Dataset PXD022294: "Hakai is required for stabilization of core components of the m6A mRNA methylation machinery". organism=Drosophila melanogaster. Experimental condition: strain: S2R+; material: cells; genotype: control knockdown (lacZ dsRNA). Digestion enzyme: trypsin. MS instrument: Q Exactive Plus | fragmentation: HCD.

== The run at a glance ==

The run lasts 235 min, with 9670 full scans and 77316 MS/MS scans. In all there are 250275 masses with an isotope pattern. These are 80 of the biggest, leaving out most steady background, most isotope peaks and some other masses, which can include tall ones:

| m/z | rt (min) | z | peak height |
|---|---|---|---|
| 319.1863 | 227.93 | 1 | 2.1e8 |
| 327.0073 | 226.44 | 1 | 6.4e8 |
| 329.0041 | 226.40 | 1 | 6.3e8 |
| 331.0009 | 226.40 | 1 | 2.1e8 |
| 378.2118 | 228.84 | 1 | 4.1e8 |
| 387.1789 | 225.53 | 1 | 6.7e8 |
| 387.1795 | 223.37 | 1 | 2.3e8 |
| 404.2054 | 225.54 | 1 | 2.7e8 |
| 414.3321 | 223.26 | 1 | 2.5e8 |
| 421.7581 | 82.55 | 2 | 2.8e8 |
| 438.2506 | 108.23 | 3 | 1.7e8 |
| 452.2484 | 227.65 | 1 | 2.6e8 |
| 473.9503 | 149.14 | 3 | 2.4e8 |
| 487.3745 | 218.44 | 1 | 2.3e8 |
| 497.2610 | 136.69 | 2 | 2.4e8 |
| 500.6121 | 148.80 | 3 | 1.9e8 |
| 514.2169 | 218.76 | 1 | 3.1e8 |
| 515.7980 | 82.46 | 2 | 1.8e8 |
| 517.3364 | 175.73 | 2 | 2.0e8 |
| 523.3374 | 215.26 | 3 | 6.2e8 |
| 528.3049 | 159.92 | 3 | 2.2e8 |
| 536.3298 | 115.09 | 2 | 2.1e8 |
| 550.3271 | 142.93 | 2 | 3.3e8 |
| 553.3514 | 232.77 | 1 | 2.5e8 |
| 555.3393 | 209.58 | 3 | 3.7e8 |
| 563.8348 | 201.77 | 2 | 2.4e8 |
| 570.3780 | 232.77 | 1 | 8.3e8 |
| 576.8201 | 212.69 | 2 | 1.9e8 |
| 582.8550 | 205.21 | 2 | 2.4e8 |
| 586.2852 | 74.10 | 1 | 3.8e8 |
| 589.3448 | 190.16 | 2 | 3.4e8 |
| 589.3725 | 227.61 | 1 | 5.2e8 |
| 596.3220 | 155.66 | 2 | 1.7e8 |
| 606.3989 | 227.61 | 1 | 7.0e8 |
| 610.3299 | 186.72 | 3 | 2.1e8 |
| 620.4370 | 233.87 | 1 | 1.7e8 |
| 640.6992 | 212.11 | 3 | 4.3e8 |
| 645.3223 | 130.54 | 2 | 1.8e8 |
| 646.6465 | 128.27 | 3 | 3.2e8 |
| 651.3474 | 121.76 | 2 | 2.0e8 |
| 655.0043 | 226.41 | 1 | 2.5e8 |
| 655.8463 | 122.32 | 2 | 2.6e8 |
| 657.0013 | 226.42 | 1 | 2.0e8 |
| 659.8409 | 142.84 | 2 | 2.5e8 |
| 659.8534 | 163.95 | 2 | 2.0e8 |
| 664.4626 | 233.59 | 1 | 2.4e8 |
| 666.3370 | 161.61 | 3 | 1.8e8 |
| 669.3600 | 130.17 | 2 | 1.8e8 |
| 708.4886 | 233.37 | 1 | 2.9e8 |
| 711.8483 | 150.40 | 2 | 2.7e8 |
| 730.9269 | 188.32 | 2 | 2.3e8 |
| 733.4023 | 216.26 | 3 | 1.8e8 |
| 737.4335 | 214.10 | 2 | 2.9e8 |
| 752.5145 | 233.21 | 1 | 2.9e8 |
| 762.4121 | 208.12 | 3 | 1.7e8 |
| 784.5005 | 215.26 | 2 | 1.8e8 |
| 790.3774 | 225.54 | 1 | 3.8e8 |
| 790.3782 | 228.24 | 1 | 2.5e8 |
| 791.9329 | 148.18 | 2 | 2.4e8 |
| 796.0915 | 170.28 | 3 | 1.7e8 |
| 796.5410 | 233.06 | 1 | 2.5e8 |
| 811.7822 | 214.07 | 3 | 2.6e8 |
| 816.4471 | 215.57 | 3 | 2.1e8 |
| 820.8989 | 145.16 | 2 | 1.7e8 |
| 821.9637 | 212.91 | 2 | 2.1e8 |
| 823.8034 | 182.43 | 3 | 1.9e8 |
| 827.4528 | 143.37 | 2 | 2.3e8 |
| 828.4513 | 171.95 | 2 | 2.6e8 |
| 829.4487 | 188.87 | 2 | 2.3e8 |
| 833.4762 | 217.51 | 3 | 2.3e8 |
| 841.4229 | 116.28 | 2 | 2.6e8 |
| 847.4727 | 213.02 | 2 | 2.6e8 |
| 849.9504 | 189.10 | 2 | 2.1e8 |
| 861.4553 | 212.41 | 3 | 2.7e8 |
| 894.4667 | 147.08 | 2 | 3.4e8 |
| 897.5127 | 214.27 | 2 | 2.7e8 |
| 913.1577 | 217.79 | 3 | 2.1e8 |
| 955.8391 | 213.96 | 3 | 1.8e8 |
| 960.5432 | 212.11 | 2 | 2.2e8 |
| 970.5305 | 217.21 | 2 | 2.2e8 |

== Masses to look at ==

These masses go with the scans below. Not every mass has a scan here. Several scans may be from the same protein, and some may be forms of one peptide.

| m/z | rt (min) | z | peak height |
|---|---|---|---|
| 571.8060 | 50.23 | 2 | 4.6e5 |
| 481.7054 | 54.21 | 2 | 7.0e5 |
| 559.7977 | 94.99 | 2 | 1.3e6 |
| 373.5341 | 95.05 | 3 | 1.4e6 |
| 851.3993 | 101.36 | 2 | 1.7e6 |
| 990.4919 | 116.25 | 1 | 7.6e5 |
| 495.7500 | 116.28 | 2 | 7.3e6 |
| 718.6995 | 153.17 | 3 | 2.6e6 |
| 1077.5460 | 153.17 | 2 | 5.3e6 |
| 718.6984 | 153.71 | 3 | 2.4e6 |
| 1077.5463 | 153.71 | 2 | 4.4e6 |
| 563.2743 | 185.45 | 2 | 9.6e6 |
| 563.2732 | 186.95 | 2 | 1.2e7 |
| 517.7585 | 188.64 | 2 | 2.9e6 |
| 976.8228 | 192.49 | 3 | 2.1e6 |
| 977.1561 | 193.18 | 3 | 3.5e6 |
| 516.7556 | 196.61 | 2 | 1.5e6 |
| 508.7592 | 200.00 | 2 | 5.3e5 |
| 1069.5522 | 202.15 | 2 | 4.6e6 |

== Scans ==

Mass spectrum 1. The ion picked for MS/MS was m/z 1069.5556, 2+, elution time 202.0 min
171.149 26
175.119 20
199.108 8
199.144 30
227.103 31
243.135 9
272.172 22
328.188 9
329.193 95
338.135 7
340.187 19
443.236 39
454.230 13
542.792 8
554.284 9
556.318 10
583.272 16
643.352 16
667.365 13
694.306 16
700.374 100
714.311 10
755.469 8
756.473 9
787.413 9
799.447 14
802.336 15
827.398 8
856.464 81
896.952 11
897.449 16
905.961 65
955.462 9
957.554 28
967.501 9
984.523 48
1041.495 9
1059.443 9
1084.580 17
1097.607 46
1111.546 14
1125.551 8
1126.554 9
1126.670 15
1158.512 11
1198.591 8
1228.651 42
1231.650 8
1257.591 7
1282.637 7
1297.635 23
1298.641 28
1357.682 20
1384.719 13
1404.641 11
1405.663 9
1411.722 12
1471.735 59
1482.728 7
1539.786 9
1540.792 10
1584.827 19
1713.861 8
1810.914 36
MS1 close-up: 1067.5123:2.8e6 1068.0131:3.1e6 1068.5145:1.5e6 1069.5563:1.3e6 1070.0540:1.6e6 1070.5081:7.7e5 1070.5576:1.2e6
Call: VVEPEINEMLQGVGSLNPGR
Confidence: 90%
Marked peaks: y1 +R = 175.119, y3 +PG = 329.193, y4 +N = 443.236, y5 +L = 556.318, y6 +S = 643.352, y7 +G = 700.374, y8 +V = 799.447, y9 +G = 856.464, y10 +Q = 984.523, y11 +L = 1097.607, y12 +M = 1228.651, y13 +E = 1357.682, y14 +N = 1471.735, y15 +I = 1584.827, y16 +E = 1713.861, y17 +P = 1810.914, y17^2 = 905.961, b2 +VV = 199.144, b3 +E = 328.188, b5 +PE = 554.284, b6 +I = 667.365, b9 +NEM = 1041.495, b11 +LQ = 1282.637, y10-NH3 = 967.501, y17-H2O^2 = 896.952, y17-NH3^2 = 897.449, a2 = 171.149, internal EP-CO = 199.108, internal EP = 227.103, internal EI = 243.135, internal PEI = 340.187, internal PEIN = 454.230, internal PEINE = 583.272, internal PEINEM = 714.311

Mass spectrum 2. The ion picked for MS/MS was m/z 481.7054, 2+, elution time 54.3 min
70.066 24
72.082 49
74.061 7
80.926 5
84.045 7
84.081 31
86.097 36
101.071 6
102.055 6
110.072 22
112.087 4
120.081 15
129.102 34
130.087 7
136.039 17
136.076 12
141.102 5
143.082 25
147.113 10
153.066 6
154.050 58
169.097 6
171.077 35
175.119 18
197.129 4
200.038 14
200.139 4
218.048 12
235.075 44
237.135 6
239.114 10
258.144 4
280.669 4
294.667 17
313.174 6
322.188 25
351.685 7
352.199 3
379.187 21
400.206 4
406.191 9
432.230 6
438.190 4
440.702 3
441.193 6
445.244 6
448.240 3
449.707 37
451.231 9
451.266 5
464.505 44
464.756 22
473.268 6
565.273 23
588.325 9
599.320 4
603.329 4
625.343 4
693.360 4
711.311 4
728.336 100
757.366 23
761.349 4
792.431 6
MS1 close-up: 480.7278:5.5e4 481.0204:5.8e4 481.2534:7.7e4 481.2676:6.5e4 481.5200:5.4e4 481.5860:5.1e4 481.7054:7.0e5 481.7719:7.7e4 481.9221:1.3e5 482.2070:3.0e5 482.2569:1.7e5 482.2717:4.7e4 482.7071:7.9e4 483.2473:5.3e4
Call: SM(+15.99)YNEFR
Confidence: 99%
Marked peaks: y1 +R = 175.119, y2 +F = 322.188, y3 +E = 451.231, y4 +N = 565.273, y5 +Y = 728.336, y6^2 +M(+15.99) = 438.190, b2 +SM(+15.99) = 235.075, y5-NH3 = 711.311, y6-CH4SO^2 = 406.191, b2-CH4SO = 171.077, p-CH4SO^2 = 449.707, imm(E-H2O) = 84.045, imm(E) = 102.055, imm(R-NH3) = 112.087, imm(F) = 120.081, imm(Y) = 136.076
Likely also present: THIVHVPC(+125.05)KER [z=3] - b2 = 239.114, b3 = 352.199, b4 = 451.266, b5 = 588.325, y5 = 757.366

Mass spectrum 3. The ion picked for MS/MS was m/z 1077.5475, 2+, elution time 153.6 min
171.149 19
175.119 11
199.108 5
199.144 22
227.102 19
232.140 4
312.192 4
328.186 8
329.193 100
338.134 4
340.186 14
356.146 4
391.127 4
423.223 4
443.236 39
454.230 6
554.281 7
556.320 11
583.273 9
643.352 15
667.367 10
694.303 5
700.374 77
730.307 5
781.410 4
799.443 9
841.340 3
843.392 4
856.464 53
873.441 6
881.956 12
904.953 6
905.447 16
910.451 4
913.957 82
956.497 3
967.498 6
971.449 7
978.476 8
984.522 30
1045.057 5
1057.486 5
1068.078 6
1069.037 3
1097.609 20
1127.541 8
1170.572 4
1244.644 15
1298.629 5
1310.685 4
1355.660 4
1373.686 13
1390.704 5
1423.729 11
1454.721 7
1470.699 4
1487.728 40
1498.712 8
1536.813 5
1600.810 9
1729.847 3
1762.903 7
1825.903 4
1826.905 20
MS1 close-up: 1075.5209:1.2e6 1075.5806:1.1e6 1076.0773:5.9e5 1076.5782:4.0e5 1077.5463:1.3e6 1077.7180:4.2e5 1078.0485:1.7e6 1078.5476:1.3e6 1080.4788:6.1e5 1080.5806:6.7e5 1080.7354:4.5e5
Relative to scan 1, this peptide measures about 15.98 Da heavier. The peaks in common include scan 1's y4, y5, y6, y7, y8, y9, y10 and y11. Moved by the same mass: that scan's b9 to 1057.486, b11 to 1298.629, y12 to 1244.644, y13 to 1373.686, y14 to 1487.728.
Call: VVEPEINEM(+15.99)LQGVGSLNPGR
Confidence: 99%
Marked peaks: y1 +R = 175.119, y2 +G = 232.140, y3 +P = 329.193, y4 +N = 443.236, y5 +L = 556.320, y6 +S = 643.352, y7 +G = 700.374, y8 +V = 799.443, y9 +G = 856.464, y10 +Q = 984.522, y11 +L = 1097.609, y12 +M(+15.99) = 1244.644, y13 +E = 1373.686, y14 +N = 1487.728, y15 +I = 1600.810, y16 +E = 1729.847, y17 +P = 1826.905, y17^2 = 913.957, y18^2 +E = 978.476, b2 +VV = 199.144, b3 +E = 328.186, b5 +PE = 554.281, b6 +I = 667.367, b7 +N = 781.410, b8 +E = 910.451, b9 +M(+15.99) = 1057.486, b10 +L = 1170.572, b11 +Q = 1298.629, b12 +G = 1355.660, b13 +V = 1454.721, b17 = 1825.903, y10-NH3 = 967.498, y14-CH4SO = 1423.729, y14-NH3 = 1470.699, y15-CH4SO = 1536.813, y17-CH4SO = 1762.903, y17-CH4SO^2 = 881.956, y17-H2O^2 = 904.953, y17-NH3^2 = 905.447, a2 = 171.149, p-NH3^2 = 1069.037, internal EP-CO = 199.108, internal EP = 227.102, internal EPE-H2O = 338.134, internal PEI = 340.186, internal EPE = 356.146, internal NEM(+15.99) = 391.127, internal PEIN = 454.230, internal PEINE = 583.273, internal PEINEM(+15.99) = 730.307

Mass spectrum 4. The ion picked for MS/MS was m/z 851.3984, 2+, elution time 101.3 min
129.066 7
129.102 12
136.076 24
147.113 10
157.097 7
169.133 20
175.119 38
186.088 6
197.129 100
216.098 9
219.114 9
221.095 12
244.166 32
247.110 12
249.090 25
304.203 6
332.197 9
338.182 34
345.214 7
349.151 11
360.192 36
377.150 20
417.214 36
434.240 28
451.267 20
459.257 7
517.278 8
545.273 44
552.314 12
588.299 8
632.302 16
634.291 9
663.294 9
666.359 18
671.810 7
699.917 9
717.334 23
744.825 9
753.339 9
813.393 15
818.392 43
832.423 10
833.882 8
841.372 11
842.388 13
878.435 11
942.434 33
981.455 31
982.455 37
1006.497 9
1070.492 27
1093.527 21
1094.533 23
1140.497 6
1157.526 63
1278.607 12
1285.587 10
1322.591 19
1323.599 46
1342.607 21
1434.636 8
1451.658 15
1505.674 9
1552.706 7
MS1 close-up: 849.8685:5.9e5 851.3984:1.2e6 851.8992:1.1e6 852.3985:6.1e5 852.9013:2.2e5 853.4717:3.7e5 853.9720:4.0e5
Call: (+26.02)-LGYGQSQEM(+15.99)NTLYR
Confidence: 90%
Marked peaks: y1 +R = 175.119, y2 +Y = 338.182, y3 +L = 451.267, y4 +T = 552.314, y5 +N = 666.359, y6 +M(+15.99) = 813.393, y7 +E = 942.434, y8 +Q = 1070.492, y9 +S = 1157.526, y10 +Q = 1285.587, y11 +G = 1342.607, y11^2 = 671.810, y12 +Y = 1505.674, y12^2 = 753.339, b2 +(+26.02)-LG = 197.129, b3 +Y = 360.192, b4 +G = 417.214, b5 +Q = 545.273, b6 +S = 632.302, y3-NH3 = 434.240, y7-CH4SO = 878.435, y8-CH4SO = 1006.497, y9-CH4SO = 1093.527, y9-NH3 = 1140.497, y10-H2O^2 = 634.291, y11-CH4SO = 1278.607, y11-NH3^2 = 663.294, y12-NH3^2 = 744.825, a2 = 169.133, a3 = 332.197, a5 = 517.278, p-H2O^2 = 842.388, internal GQ = 186.088, internal QS = 216.098, internal YGQ = 349.151, imm(Y) = 136.076, y9-CH4SO M+1 = 1094.533

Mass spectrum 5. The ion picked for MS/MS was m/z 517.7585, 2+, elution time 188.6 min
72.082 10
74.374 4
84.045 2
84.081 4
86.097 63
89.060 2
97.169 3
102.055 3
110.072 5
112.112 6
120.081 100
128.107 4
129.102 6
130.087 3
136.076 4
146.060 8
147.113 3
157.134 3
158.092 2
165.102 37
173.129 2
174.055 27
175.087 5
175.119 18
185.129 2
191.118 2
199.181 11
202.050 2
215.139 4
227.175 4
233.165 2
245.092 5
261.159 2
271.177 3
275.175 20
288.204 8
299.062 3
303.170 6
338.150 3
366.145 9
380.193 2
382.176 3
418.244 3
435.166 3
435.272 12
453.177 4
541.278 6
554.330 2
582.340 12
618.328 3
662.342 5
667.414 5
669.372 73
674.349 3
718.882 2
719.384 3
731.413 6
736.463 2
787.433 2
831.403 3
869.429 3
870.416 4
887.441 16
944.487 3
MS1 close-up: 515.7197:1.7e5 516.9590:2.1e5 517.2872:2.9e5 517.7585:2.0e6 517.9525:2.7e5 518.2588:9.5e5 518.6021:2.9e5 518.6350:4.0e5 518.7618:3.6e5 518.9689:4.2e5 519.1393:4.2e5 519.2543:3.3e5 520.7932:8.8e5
Call: FW(+31.99)SFFLR
Confidence: 90%
Marked peaks: y1 +R = 175.119, y2 +L = 288.204, y3 +F = 435.272, y4 +F = 582.340, y5 +S = 669.372, y6 +W(+31.99) = 887.441, b2 +FW(+31.99) = 366.145, b3 +S = 453.177, y1-NH3 = 158.092, y2-NH3 = 271.177, y3-NH3 = 418.244, y6-H2O = 869.429, y6-NH3 = 870.416, b3-H2O = 435.166, a2 = 338.150, internal FL-CO = 233.165, internal FL = 261.159, internal SFF = 382.176, imm(L/I) = 86.097, imm(F) = 120.081

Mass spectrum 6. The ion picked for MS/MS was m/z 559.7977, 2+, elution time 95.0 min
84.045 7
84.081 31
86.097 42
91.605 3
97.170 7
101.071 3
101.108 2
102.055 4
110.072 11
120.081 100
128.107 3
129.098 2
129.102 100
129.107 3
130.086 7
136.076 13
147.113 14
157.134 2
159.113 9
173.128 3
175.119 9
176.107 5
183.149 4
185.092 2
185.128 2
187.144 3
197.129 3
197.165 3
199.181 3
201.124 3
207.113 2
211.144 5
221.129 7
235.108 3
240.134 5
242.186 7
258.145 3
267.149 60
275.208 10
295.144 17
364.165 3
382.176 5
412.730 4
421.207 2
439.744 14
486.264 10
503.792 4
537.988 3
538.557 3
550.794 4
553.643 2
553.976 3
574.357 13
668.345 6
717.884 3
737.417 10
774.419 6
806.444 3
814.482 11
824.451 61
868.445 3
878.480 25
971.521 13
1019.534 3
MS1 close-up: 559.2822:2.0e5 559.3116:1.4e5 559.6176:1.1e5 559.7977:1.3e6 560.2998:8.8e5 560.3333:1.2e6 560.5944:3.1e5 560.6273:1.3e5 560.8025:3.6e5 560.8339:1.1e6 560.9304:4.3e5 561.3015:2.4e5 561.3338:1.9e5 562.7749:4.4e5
Call: FFSYGLEKK
Confidence: 99%
Marked peaks: y1 +K = 147.113, y2 +K = 275.208, y5 +GLE = 574.357, y6 +Y = 737.417, y7 +S = 824.451, y7^2 = 412.730, y8 +F = 971.521, y8^2 = 486.264, b2 +FF = 295.144, b3 +S = 382.176, y1-H2O = 129.102, y1-NH3 = 130.086, y7-H2O = 806.444, b3-H2O = 364.165, a2 = 267.149, p-H2O^2 = 550.794, internal FS-CO = 207.113, internal FS = 235.108, internal EK-H2O = 240.134, internal EK = 258.145, internal SYGL = 421.207, imm(E-H2O) = 84.045, imm(K-NH3) = 84.081, imm(L/I) = 86.097, imm(K) = 101.108, imm(E) = 102.055, imm(F) = 120.081, imm(Y) = 136.076

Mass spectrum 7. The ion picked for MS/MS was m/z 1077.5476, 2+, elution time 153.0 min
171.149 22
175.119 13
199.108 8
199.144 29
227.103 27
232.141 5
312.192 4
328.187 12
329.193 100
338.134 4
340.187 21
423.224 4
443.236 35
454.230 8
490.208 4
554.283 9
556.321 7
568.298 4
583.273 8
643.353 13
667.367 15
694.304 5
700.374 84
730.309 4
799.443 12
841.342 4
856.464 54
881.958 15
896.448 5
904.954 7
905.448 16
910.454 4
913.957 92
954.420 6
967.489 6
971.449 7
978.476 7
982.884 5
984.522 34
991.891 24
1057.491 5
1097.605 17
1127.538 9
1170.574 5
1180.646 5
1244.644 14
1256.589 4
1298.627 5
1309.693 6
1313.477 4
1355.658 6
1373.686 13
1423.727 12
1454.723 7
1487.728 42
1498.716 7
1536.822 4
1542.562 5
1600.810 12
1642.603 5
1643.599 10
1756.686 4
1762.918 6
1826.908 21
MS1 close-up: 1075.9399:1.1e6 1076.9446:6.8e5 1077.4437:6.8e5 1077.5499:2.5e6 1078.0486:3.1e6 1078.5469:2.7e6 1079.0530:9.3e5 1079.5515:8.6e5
Same precursor as scan 3. Recurring here: scan 3's y11, y12, y13, y14, y15, y17, y17^2 and y18^2.
Call: VVEPEINEM(+15.99)LQGVGSLNPGR
Confidence: 99%
Marked peaks: y1 +R = 175.119, y2 +G = 232.141, y3 +P = 329.193, y4 +N = 443.236, y5 +L = 556.321, y6 +S = 643.353, y7 +G = 700.374, y8 +V = 799.443, y9 +G = 856.464, y10 +Q = 984.522, y11 +L = 1097.605, y12 +M(+15.99) = 1244.644, y13 +E = 1373.686, y14 +N = 1487.728, y15 +I = 1600.810, y17 +PE = 1826.908, y17^2 = 913.957, y18^2 +E = 978.476, b2 +VV = 199.144, b3 +E = 328.187, b5 +PE = 554.283, b6 +I = 667.367, b8 +NE = 910.454, b9 +M(+15.99) = 1057.491, b10 +L = 1170.574, b11 +Q = 1298.627, b12 +G = 1355.658, b13 +V = 1454.723, y10-NH3 = 967.489, y12-CH4SO = 1180.646, y13-CH4SO = 1309.693, y14-CH4SO = 1423.727, y15-CH4SO = 1536.822, y17-CH4SO = 1762.918, y17-CH4SO^2 = 881.958, y17-H2O^2 = 904.954, y17-NH3^2 = 905.448, a2 = 171.149, internal EP-CO = 199.108, internal EP = 227.103, internal PEI = 340.187, internal PEIN = 454.230, internal PEINE = 583.273, internal PEINEM(+15.99) = 730.309

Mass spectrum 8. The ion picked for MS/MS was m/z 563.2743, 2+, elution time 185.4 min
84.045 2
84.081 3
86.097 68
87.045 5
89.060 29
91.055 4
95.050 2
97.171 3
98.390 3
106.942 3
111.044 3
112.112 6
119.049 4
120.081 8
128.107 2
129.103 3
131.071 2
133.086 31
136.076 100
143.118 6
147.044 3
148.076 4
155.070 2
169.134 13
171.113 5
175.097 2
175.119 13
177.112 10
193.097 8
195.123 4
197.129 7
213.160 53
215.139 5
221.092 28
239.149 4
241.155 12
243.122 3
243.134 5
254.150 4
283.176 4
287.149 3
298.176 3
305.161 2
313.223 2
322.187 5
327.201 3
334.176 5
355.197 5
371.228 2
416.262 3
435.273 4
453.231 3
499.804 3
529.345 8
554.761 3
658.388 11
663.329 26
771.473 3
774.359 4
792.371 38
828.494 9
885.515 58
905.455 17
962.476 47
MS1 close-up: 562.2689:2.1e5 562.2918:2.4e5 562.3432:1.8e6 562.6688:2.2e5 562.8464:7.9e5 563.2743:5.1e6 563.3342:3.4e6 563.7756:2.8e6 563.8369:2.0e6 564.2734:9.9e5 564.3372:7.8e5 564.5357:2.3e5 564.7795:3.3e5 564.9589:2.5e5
Call: YGLEC(+125.05)LFR
Confidence: 99%
Marked peaks: y1 +R = 175.119, y2 +F = 322.187, y3 +L = 435.273, y4 +C(+125.05) = 663.329, y5 +E = 792.371, y6 +L = 905.455, y6^2 = 453.231, y7 +G = 962.476, b2 +YG = 221.092, b3 +L = 334.176, y2-NH3 = 305.161, y5-H2O = 774.359, a2 = 193.097, p-NH3^2 = 554.761, internal GL-CO = 143.118, internal GL = 171.113, internal LE-CO = 215.139, internal LE = 243.134, imm(E-H2O) = 84.045, imm(L/I) = 86.097, imm(F) = 120.081, imm(Y) = 136.076

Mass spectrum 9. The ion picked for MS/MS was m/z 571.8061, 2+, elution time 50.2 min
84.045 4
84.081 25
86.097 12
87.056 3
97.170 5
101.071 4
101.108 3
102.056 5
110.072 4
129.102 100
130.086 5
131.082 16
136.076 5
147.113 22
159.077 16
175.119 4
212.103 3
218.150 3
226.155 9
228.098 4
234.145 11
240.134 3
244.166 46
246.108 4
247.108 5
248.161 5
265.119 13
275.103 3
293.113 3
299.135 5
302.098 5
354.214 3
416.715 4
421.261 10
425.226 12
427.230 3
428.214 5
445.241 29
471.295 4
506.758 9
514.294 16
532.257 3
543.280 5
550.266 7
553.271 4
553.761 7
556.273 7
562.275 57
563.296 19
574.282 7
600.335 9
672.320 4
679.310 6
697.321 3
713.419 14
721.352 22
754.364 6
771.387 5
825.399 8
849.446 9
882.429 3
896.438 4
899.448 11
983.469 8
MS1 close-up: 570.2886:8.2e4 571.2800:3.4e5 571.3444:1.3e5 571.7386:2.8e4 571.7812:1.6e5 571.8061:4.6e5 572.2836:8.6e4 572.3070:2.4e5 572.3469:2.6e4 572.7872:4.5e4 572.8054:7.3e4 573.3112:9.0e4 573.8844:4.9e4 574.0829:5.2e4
Call: N(+0.98)GEKLEVQPK
Confidence: 99%
Marked peaks: y1 +K = 147.113, y2 +P = 244.166, y4 +VQ = 471.295, y5 +E = 600.335, y6 +L = 713.419, y7^2 +K = 421.261, y9^2 +GE = 514.294, b3 +N(+0.98)GE = 302.098, b5 +KL = 543.280, b6 +E = 672.320, b7 +V = 771.387, b8 +Q = 899.448, y1-H2O = 129.102, y1-NH3 = 130.086, y2-H2O = 226.155, y3-H2O = 354.214, b7-NH3 = 754.364, p-NH3^2 = 563.296, imm(E-H2O) = 84.045, imm(K-NH3) = 84.081, imm(L/I) = 86.097, imm(Q) = 101.071, imm(K) = 101.108, imm(E) = 102.056

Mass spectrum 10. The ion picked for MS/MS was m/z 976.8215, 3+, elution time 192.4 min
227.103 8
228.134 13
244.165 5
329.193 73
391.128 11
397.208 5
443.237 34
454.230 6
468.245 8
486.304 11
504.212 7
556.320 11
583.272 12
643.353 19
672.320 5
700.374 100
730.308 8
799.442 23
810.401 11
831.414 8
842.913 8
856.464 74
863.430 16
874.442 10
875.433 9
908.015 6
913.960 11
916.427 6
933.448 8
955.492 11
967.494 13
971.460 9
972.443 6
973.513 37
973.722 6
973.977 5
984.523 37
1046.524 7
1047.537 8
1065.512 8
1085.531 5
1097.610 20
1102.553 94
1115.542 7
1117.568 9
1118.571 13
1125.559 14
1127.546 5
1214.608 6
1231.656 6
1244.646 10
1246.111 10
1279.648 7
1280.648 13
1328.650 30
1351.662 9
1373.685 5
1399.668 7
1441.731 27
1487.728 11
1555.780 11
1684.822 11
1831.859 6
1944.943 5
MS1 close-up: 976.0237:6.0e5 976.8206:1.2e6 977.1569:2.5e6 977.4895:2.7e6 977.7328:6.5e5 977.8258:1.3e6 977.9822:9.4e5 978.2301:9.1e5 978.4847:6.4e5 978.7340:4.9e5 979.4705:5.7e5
Against scan 7, this peptide measures about 774.36 Da heavier. Recurring here: scan 7's y8, y9, y10, y11, y12, y13, y14 and y17^2. Moved by the same mass: that scan's b2 to 973.513 (b8 here), b3 to 1102.553 (b9 here), b5 to 1328.650 (b11 here), b6 to 1441.731 (b12 here), b8 to 1684.822 (b14 here).
Call: NIEDFRVVEPEINEM(+15.99)LQGVGSLNPGR
Confidence: 99%
Marked peaks: y3 +PGR = 329.193, y4 +N = 443.237, y5 +L = 556.320, y6 +S = 643.353, y7 +G = 700.374, y8 +V = 799.442, y9 +G = 856.464, y10 +Q = 984.523, y11 +L = 1097.610, y12 +M(+15.99) = 1244.646, y13 +E = 1373.685, y14 +N = 1487.728, y17^2 +PEI = 913.960, b2 +NI = 228.134, b7 = 874.442, b8 +V = 973.513, b9 +E = 1102.553, b11 +PE = 1328.650, b12 +I = 1441.731, b13 +N = 1555.780, b14 +E = 1684.822, b14^2 = 842.913, b15 +M(+15.99) = 1831.859, b15^2 = 916.427, b16 +L = 1944.943, b18^2 +QG = 1065.512, y10-NH3 = 967.494, b8-H2O = 955.492, b9-NH3 = 1085.531, internal EP = 227.103, internal NEM(+15.99) = 391.128, internal PEIN = 454.230, internal INEM(+15.99) = 504.212, internal PEINE = 583.272, internal PEINEM(+15.99) = 730.308

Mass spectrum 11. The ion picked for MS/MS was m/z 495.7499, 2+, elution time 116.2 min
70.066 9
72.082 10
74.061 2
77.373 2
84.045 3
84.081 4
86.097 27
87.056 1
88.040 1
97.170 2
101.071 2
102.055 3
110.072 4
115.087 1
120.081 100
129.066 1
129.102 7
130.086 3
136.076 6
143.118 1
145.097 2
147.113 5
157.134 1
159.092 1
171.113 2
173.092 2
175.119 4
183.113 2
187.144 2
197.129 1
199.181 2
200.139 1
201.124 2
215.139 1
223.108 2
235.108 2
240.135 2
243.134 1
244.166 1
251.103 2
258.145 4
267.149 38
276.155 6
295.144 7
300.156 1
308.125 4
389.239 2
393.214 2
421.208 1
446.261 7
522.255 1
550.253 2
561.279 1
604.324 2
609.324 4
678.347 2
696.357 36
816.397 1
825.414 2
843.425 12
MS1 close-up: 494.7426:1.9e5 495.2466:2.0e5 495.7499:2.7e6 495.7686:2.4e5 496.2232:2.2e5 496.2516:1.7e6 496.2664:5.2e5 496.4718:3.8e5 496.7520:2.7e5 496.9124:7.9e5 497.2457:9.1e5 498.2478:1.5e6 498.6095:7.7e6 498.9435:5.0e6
Relative to scan 6, this peptide measures about 128.10 Da lighter. Shared peaks include scan 6's b2 and y1. Moved by the same mass: that scan's y5 to 446.261 (y4 here), y6 to 609.324 (y5 here), y7 to 696.357 (y6 here), y8 to 843.425 (y7 here).
Call: FFSYGLEK
Confidence: 99%
Marked peaks: y1 +K = 147.113, y2 +E = 276.155, y3 +L = 389.239, y4 +G = 446.261, y5 +Y = 609.324, y6 +S = 696.357, y7 +F = 843.425, b2 +FF = 295.144, y1-H2O = 129.102, y1-NH3 = 130.086, y2-H2O = 258.145, y6-H2O = 678.347, y7-H2O = 825.414, a2 = 267.149, internal GL-CO = 143.118, internal GL = 171.113, internal LE-CO = 215.139, internal SY-CO = 223.108, internal FS = 235.108, internal LE = 243.134, internal SY = 251.103, internal GLE = 300.156, internal SYG = 308.125, internal SYGL = 421.208, imm(E-H2O) = 84.045, imm(K-NH3) = 84.081, imm(L/I) = 86.097, imm(E) = 102.055, imm(F) = 120.081, imm(Y) = 136.076

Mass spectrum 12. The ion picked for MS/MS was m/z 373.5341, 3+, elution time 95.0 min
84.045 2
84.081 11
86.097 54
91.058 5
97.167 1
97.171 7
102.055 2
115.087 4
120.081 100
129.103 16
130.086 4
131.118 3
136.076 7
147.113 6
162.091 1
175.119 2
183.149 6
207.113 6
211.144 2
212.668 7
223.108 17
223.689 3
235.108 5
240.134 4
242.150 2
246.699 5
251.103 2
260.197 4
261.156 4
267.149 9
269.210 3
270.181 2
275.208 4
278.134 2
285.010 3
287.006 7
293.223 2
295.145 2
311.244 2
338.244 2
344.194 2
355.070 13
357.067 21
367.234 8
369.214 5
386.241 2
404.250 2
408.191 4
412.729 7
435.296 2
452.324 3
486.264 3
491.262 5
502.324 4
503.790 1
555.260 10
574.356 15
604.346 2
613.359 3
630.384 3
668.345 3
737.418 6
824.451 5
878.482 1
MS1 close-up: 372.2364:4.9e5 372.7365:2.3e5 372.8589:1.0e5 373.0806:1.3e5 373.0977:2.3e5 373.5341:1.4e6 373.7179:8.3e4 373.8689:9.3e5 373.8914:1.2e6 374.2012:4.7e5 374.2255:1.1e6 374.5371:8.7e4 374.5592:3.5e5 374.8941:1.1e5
Same neutral mass as scan 6, in a different charge state and at about the same time. Recurring here: that scan's b2, y1, y2, y5, y6, y7, y7^2 and y8^2.
Call: FFSYGLEKK
Confidence: 99%
Marked peaks: y1 +K = 147.113, y2 +K = 275.208, y3 +E = 404.250, y5 +GL = 574.356, y6 +Y = 737.418, y6^2 = 369.214, y7 +S = 824.451, y7^2 = 412.729, y8^2 +F = 486.264, b2 +FF = 295.145, y1-H2O = 129.103, y1-NH3 = 130.086, y3-H2O = 386.241, a2 = 267.149, internal FS-CO = 207.113, internal SY-CO = 223.108, internal FS = 235.108, internal SY = 251.103, imm(E-H2O) = 84.045, imm(K-NH3) = 84.081, imm(L/I) = 86.097, imm(E) = 102.055, imm(F) = 120.081, imm(Y) = 136.076
Likely also present: IKPILFM(+15.99)NK [z=3] - y2 = 261.156, y3 = 408.191, b4 = 452.324, y4 = 555.260, y5 = 668.345, y7 = 878.482

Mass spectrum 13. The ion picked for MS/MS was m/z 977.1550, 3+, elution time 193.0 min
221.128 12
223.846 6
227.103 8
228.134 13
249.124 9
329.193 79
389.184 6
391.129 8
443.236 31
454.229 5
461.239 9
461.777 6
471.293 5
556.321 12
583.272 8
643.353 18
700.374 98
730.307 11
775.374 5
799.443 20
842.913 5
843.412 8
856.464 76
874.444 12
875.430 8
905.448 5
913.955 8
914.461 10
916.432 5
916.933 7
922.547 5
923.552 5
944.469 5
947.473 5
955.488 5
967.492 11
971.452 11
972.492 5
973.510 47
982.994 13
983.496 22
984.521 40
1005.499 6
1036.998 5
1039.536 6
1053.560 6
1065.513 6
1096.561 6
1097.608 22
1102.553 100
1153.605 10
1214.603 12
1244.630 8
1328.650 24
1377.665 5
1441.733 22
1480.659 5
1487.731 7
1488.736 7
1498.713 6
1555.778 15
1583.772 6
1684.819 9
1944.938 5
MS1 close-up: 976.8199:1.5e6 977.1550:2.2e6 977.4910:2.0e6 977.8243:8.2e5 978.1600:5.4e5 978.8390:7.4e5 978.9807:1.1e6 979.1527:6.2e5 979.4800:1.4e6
Call: NIEDFRVVEPEINEM(+15.99)LQGVGSLNPGR at M+1
Confidence: 99%
Marked peaks: y3 +PGR = 329.193, y4 +N = 443.236, y5 +L = 556.321, y6 +S = 643.353, y7 +G = 700.374, y8 +V = 799.443, y9 +G = 856.464, y10 +Q = 984.521, y11 +L = 1097.608, y14 +NEM(+15.99) = 1487.731, y17^2 +PEI = 913.955, b2 +NI = 228.134, b6 = 775.374, b7 +V = 874.444, b8 +V = 973.510, b9 +E = 1102.553, b11 +PE = 1328.650, b12 +I = 1441.733, b13 +N = 1555.778, b14 +E = 1684.819, b14^2 = 842.913, b15^2 +M(+15.99) = 916.432, b16 +L = 1944.938, b17^2 +Q = 1036.998, b18^2 +G = 1065.513, b25^2 = 1377.665, y10-NH3 = 967.492, y15-NH3 = 1583.772, y17-NH3^2 = 905.448, p-CH4SO^3 = 955.488, internal EP = 227.103, internal M(+15.99)LQ = 389.184, internal NEM(+15.99) = 391.129, internal PEIN = 454.229, internal PEINE = 583.272, internal PEINEM(+15.99) = 730.307, b14^2 M+1 = 843.412, y17^2 M+1 = 914.461, b15^2 M+1 = 916.933, y14 M+1 = 1488.736

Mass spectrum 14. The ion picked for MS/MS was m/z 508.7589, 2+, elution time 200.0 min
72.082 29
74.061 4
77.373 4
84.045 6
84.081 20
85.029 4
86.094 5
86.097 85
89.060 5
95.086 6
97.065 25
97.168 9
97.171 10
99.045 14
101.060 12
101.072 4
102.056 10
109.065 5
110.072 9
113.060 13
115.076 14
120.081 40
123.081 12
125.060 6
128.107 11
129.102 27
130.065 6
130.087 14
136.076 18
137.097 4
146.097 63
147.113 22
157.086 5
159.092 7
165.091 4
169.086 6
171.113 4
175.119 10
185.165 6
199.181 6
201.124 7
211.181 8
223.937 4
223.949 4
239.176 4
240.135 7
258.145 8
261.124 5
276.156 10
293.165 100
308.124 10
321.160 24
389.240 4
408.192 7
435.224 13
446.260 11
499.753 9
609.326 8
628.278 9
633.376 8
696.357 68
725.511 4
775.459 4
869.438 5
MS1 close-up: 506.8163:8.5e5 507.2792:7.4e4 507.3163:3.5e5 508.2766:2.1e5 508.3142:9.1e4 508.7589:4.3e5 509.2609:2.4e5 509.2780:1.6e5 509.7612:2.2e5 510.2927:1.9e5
Call: no confident match

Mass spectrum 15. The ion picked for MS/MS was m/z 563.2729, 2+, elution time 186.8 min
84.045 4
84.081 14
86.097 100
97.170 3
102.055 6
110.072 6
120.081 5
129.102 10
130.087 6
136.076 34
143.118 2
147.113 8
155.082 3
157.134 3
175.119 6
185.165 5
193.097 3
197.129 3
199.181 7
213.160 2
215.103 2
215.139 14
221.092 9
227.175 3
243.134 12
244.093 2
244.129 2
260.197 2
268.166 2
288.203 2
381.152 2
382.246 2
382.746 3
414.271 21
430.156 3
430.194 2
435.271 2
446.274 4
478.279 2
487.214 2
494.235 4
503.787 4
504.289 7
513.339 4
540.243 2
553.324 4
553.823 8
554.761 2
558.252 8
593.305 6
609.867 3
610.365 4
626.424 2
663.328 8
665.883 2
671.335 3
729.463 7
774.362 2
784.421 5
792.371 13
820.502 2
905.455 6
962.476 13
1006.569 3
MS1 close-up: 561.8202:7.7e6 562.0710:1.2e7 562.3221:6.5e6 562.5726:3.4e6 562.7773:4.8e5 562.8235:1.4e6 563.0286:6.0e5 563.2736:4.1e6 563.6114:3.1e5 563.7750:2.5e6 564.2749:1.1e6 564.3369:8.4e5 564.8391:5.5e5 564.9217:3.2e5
Same precursor as scan 8. Shared peaks include scan 8's b2, y1, y3, y4, y5, y6 and y7.
Call: YGLEC(+125.05)LFR
Confidence: 99%
Marked peaks: y1 +R = 175.119, y3 +LF = 435.271, y4 +C(+125.05) = 663.328, y5 +E = 792.371, y6 +L = 905.455, y7 +G = 962.476, b2 +YG = 221.092, y5-H2O = 774.362, a2 = 193.097, p-NH3^2 = 554.761, internal LE-CO = 215.139, internal LE = 243.134, imm(E-H2O) = 84.045, imm(L/I) = 86.097, imm(E) = 102.055, imm(F) = 120.081, imm(Y) = 136.076
Likely also present: IIKDADGALELVDAGHLVPGLK [z=4] - y1 = 147.113, b2 = 227.175, y2 = 260.197, y4 = 414.271, y5 = 513.339, y6 = 626.424, b8 = 784.421, y8 = 820.502, y10 = 1006.569

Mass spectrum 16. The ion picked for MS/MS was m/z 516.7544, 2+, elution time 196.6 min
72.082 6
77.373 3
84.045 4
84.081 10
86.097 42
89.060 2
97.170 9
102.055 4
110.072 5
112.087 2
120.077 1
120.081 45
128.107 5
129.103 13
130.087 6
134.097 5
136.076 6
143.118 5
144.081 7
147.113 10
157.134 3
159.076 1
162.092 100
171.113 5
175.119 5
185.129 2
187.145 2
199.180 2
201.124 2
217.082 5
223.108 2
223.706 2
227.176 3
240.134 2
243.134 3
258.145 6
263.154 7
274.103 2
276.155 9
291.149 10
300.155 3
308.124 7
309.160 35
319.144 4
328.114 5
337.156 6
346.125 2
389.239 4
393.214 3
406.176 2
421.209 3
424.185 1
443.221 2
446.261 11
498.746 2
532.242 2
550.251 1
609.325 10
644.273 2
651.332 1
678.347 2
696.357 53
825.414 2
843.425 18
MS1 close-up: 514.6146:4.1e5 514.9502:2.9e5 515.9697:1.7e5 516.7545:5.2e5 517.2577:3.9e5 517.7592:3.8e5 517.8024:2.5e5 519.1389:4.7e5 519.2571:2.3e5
Relative to scan 11, this peptide measures about 42.01 Da heavier. Shared peaks include scan 11's y1, y2, y3, y4, y5, y6 and y7. Moved by the same mass: that scan's b2 to 337.156.
Call: (+42.01)-FFSYGLEK
Confidence: 85%
Marked peaks: y1 +K = 147.113, y2 +E = 276.155, y3 +L = 389.239, y4 +G = 446.261, y5 +Y = 609.325, y6 +S = 696.357, y7 +F = 843.425, b2 +(+42.01)-FF = 337.156, b3 +S = 424.185, b5 +YG = 644.273, y1-H2O = 129.103, y1-NH3 = 130.087, y2-H2O = 258.145, y6-H2O = 678.347, y7-H2O = 825.414, b2-H2O = 319.144, b3-H2O = 406.176, a1 = 162.092, a2 = 309.160, internal GL-CO = 143.118, internal GL = 171.113, internal LE = 243.134, internal GLE = 300.155, internal SYG = 308.124, internal SYGL = 421.209, imm(E-H2O) = 84.045, imm(K-NH3) = 84.081, imm(L/I) = 86.097, imm(E) = 102.055, imm(F) = 120.081, imm(Y) = 136.076

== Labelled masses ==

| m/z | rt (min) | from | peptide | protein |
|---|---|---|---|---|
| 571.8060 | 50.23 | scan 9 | N(+0.98)GEKLEVQPK | larp |
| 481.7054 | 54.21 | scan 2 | SM(+15.99)YNEFR | larp |
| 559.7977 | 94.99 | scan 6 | FFSYGLEKK | larp |
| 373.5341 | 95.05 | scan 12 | FFSYGLEKK | larp |
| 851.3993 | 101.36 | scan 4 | (+26.02)-LGYGQSQEM(+15.99)NTLYR | larp |
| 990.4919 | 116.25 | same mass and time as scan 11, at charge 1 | FFSYGLEK | larp |
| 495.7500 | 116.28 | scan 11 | FFSYGLEK | larp |
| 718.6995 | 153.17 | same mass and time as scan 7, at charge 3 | VVEPEINEM(+15.99)LQGVGSLNPGR | larp |
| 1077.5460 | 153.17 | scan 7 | VVEPEINEM(+15.99)LQGVGSLNPGR | larp |
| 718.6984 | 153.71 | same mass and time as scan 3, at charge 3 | VVEPEINEM(+15.99)LQGVGSLNPGR | larp |
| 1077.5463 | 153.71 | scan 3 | VVEPEINEM(+15.99)LQGVGSLNPGR | larp |
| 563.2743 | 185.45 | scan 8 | YGLEC(+125.05)LFR | larp |
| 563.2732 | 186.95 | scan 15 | YGLEC(+125.05)LFR | larp |
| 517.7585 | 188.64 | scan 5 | FW(+31.99)SFFLR | larp |
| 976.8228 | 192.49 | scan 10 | NIEDFRVVEPEINEM(+15.99)LQGVGSLNPGR | larp |
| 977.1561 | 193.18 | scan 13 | NIEDFRVVEPEINEM(+15.99)LQGVGSLNPGR at M+1 | larp |
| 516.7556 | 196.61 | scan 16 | (+42.01)-FFSYGLEK | larp |
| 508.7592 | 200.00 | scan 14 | not assigned | - |
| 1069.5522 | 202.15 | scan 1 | VVEPEINEMLQGVGSLNPGR | larp |

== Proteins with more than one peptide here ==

- Scans 1, 2, 3, 4, 5, 6, 7, 8, 9, 10, 11, 12, 13, 15 and 16: 9 peptides of La-related protein 1 (larp, Q9VAW5). These scans cover residues 1361-1381, 1387-1393, 1406-1422, 1459-1468 and 1478-1503 of its 1673 residues.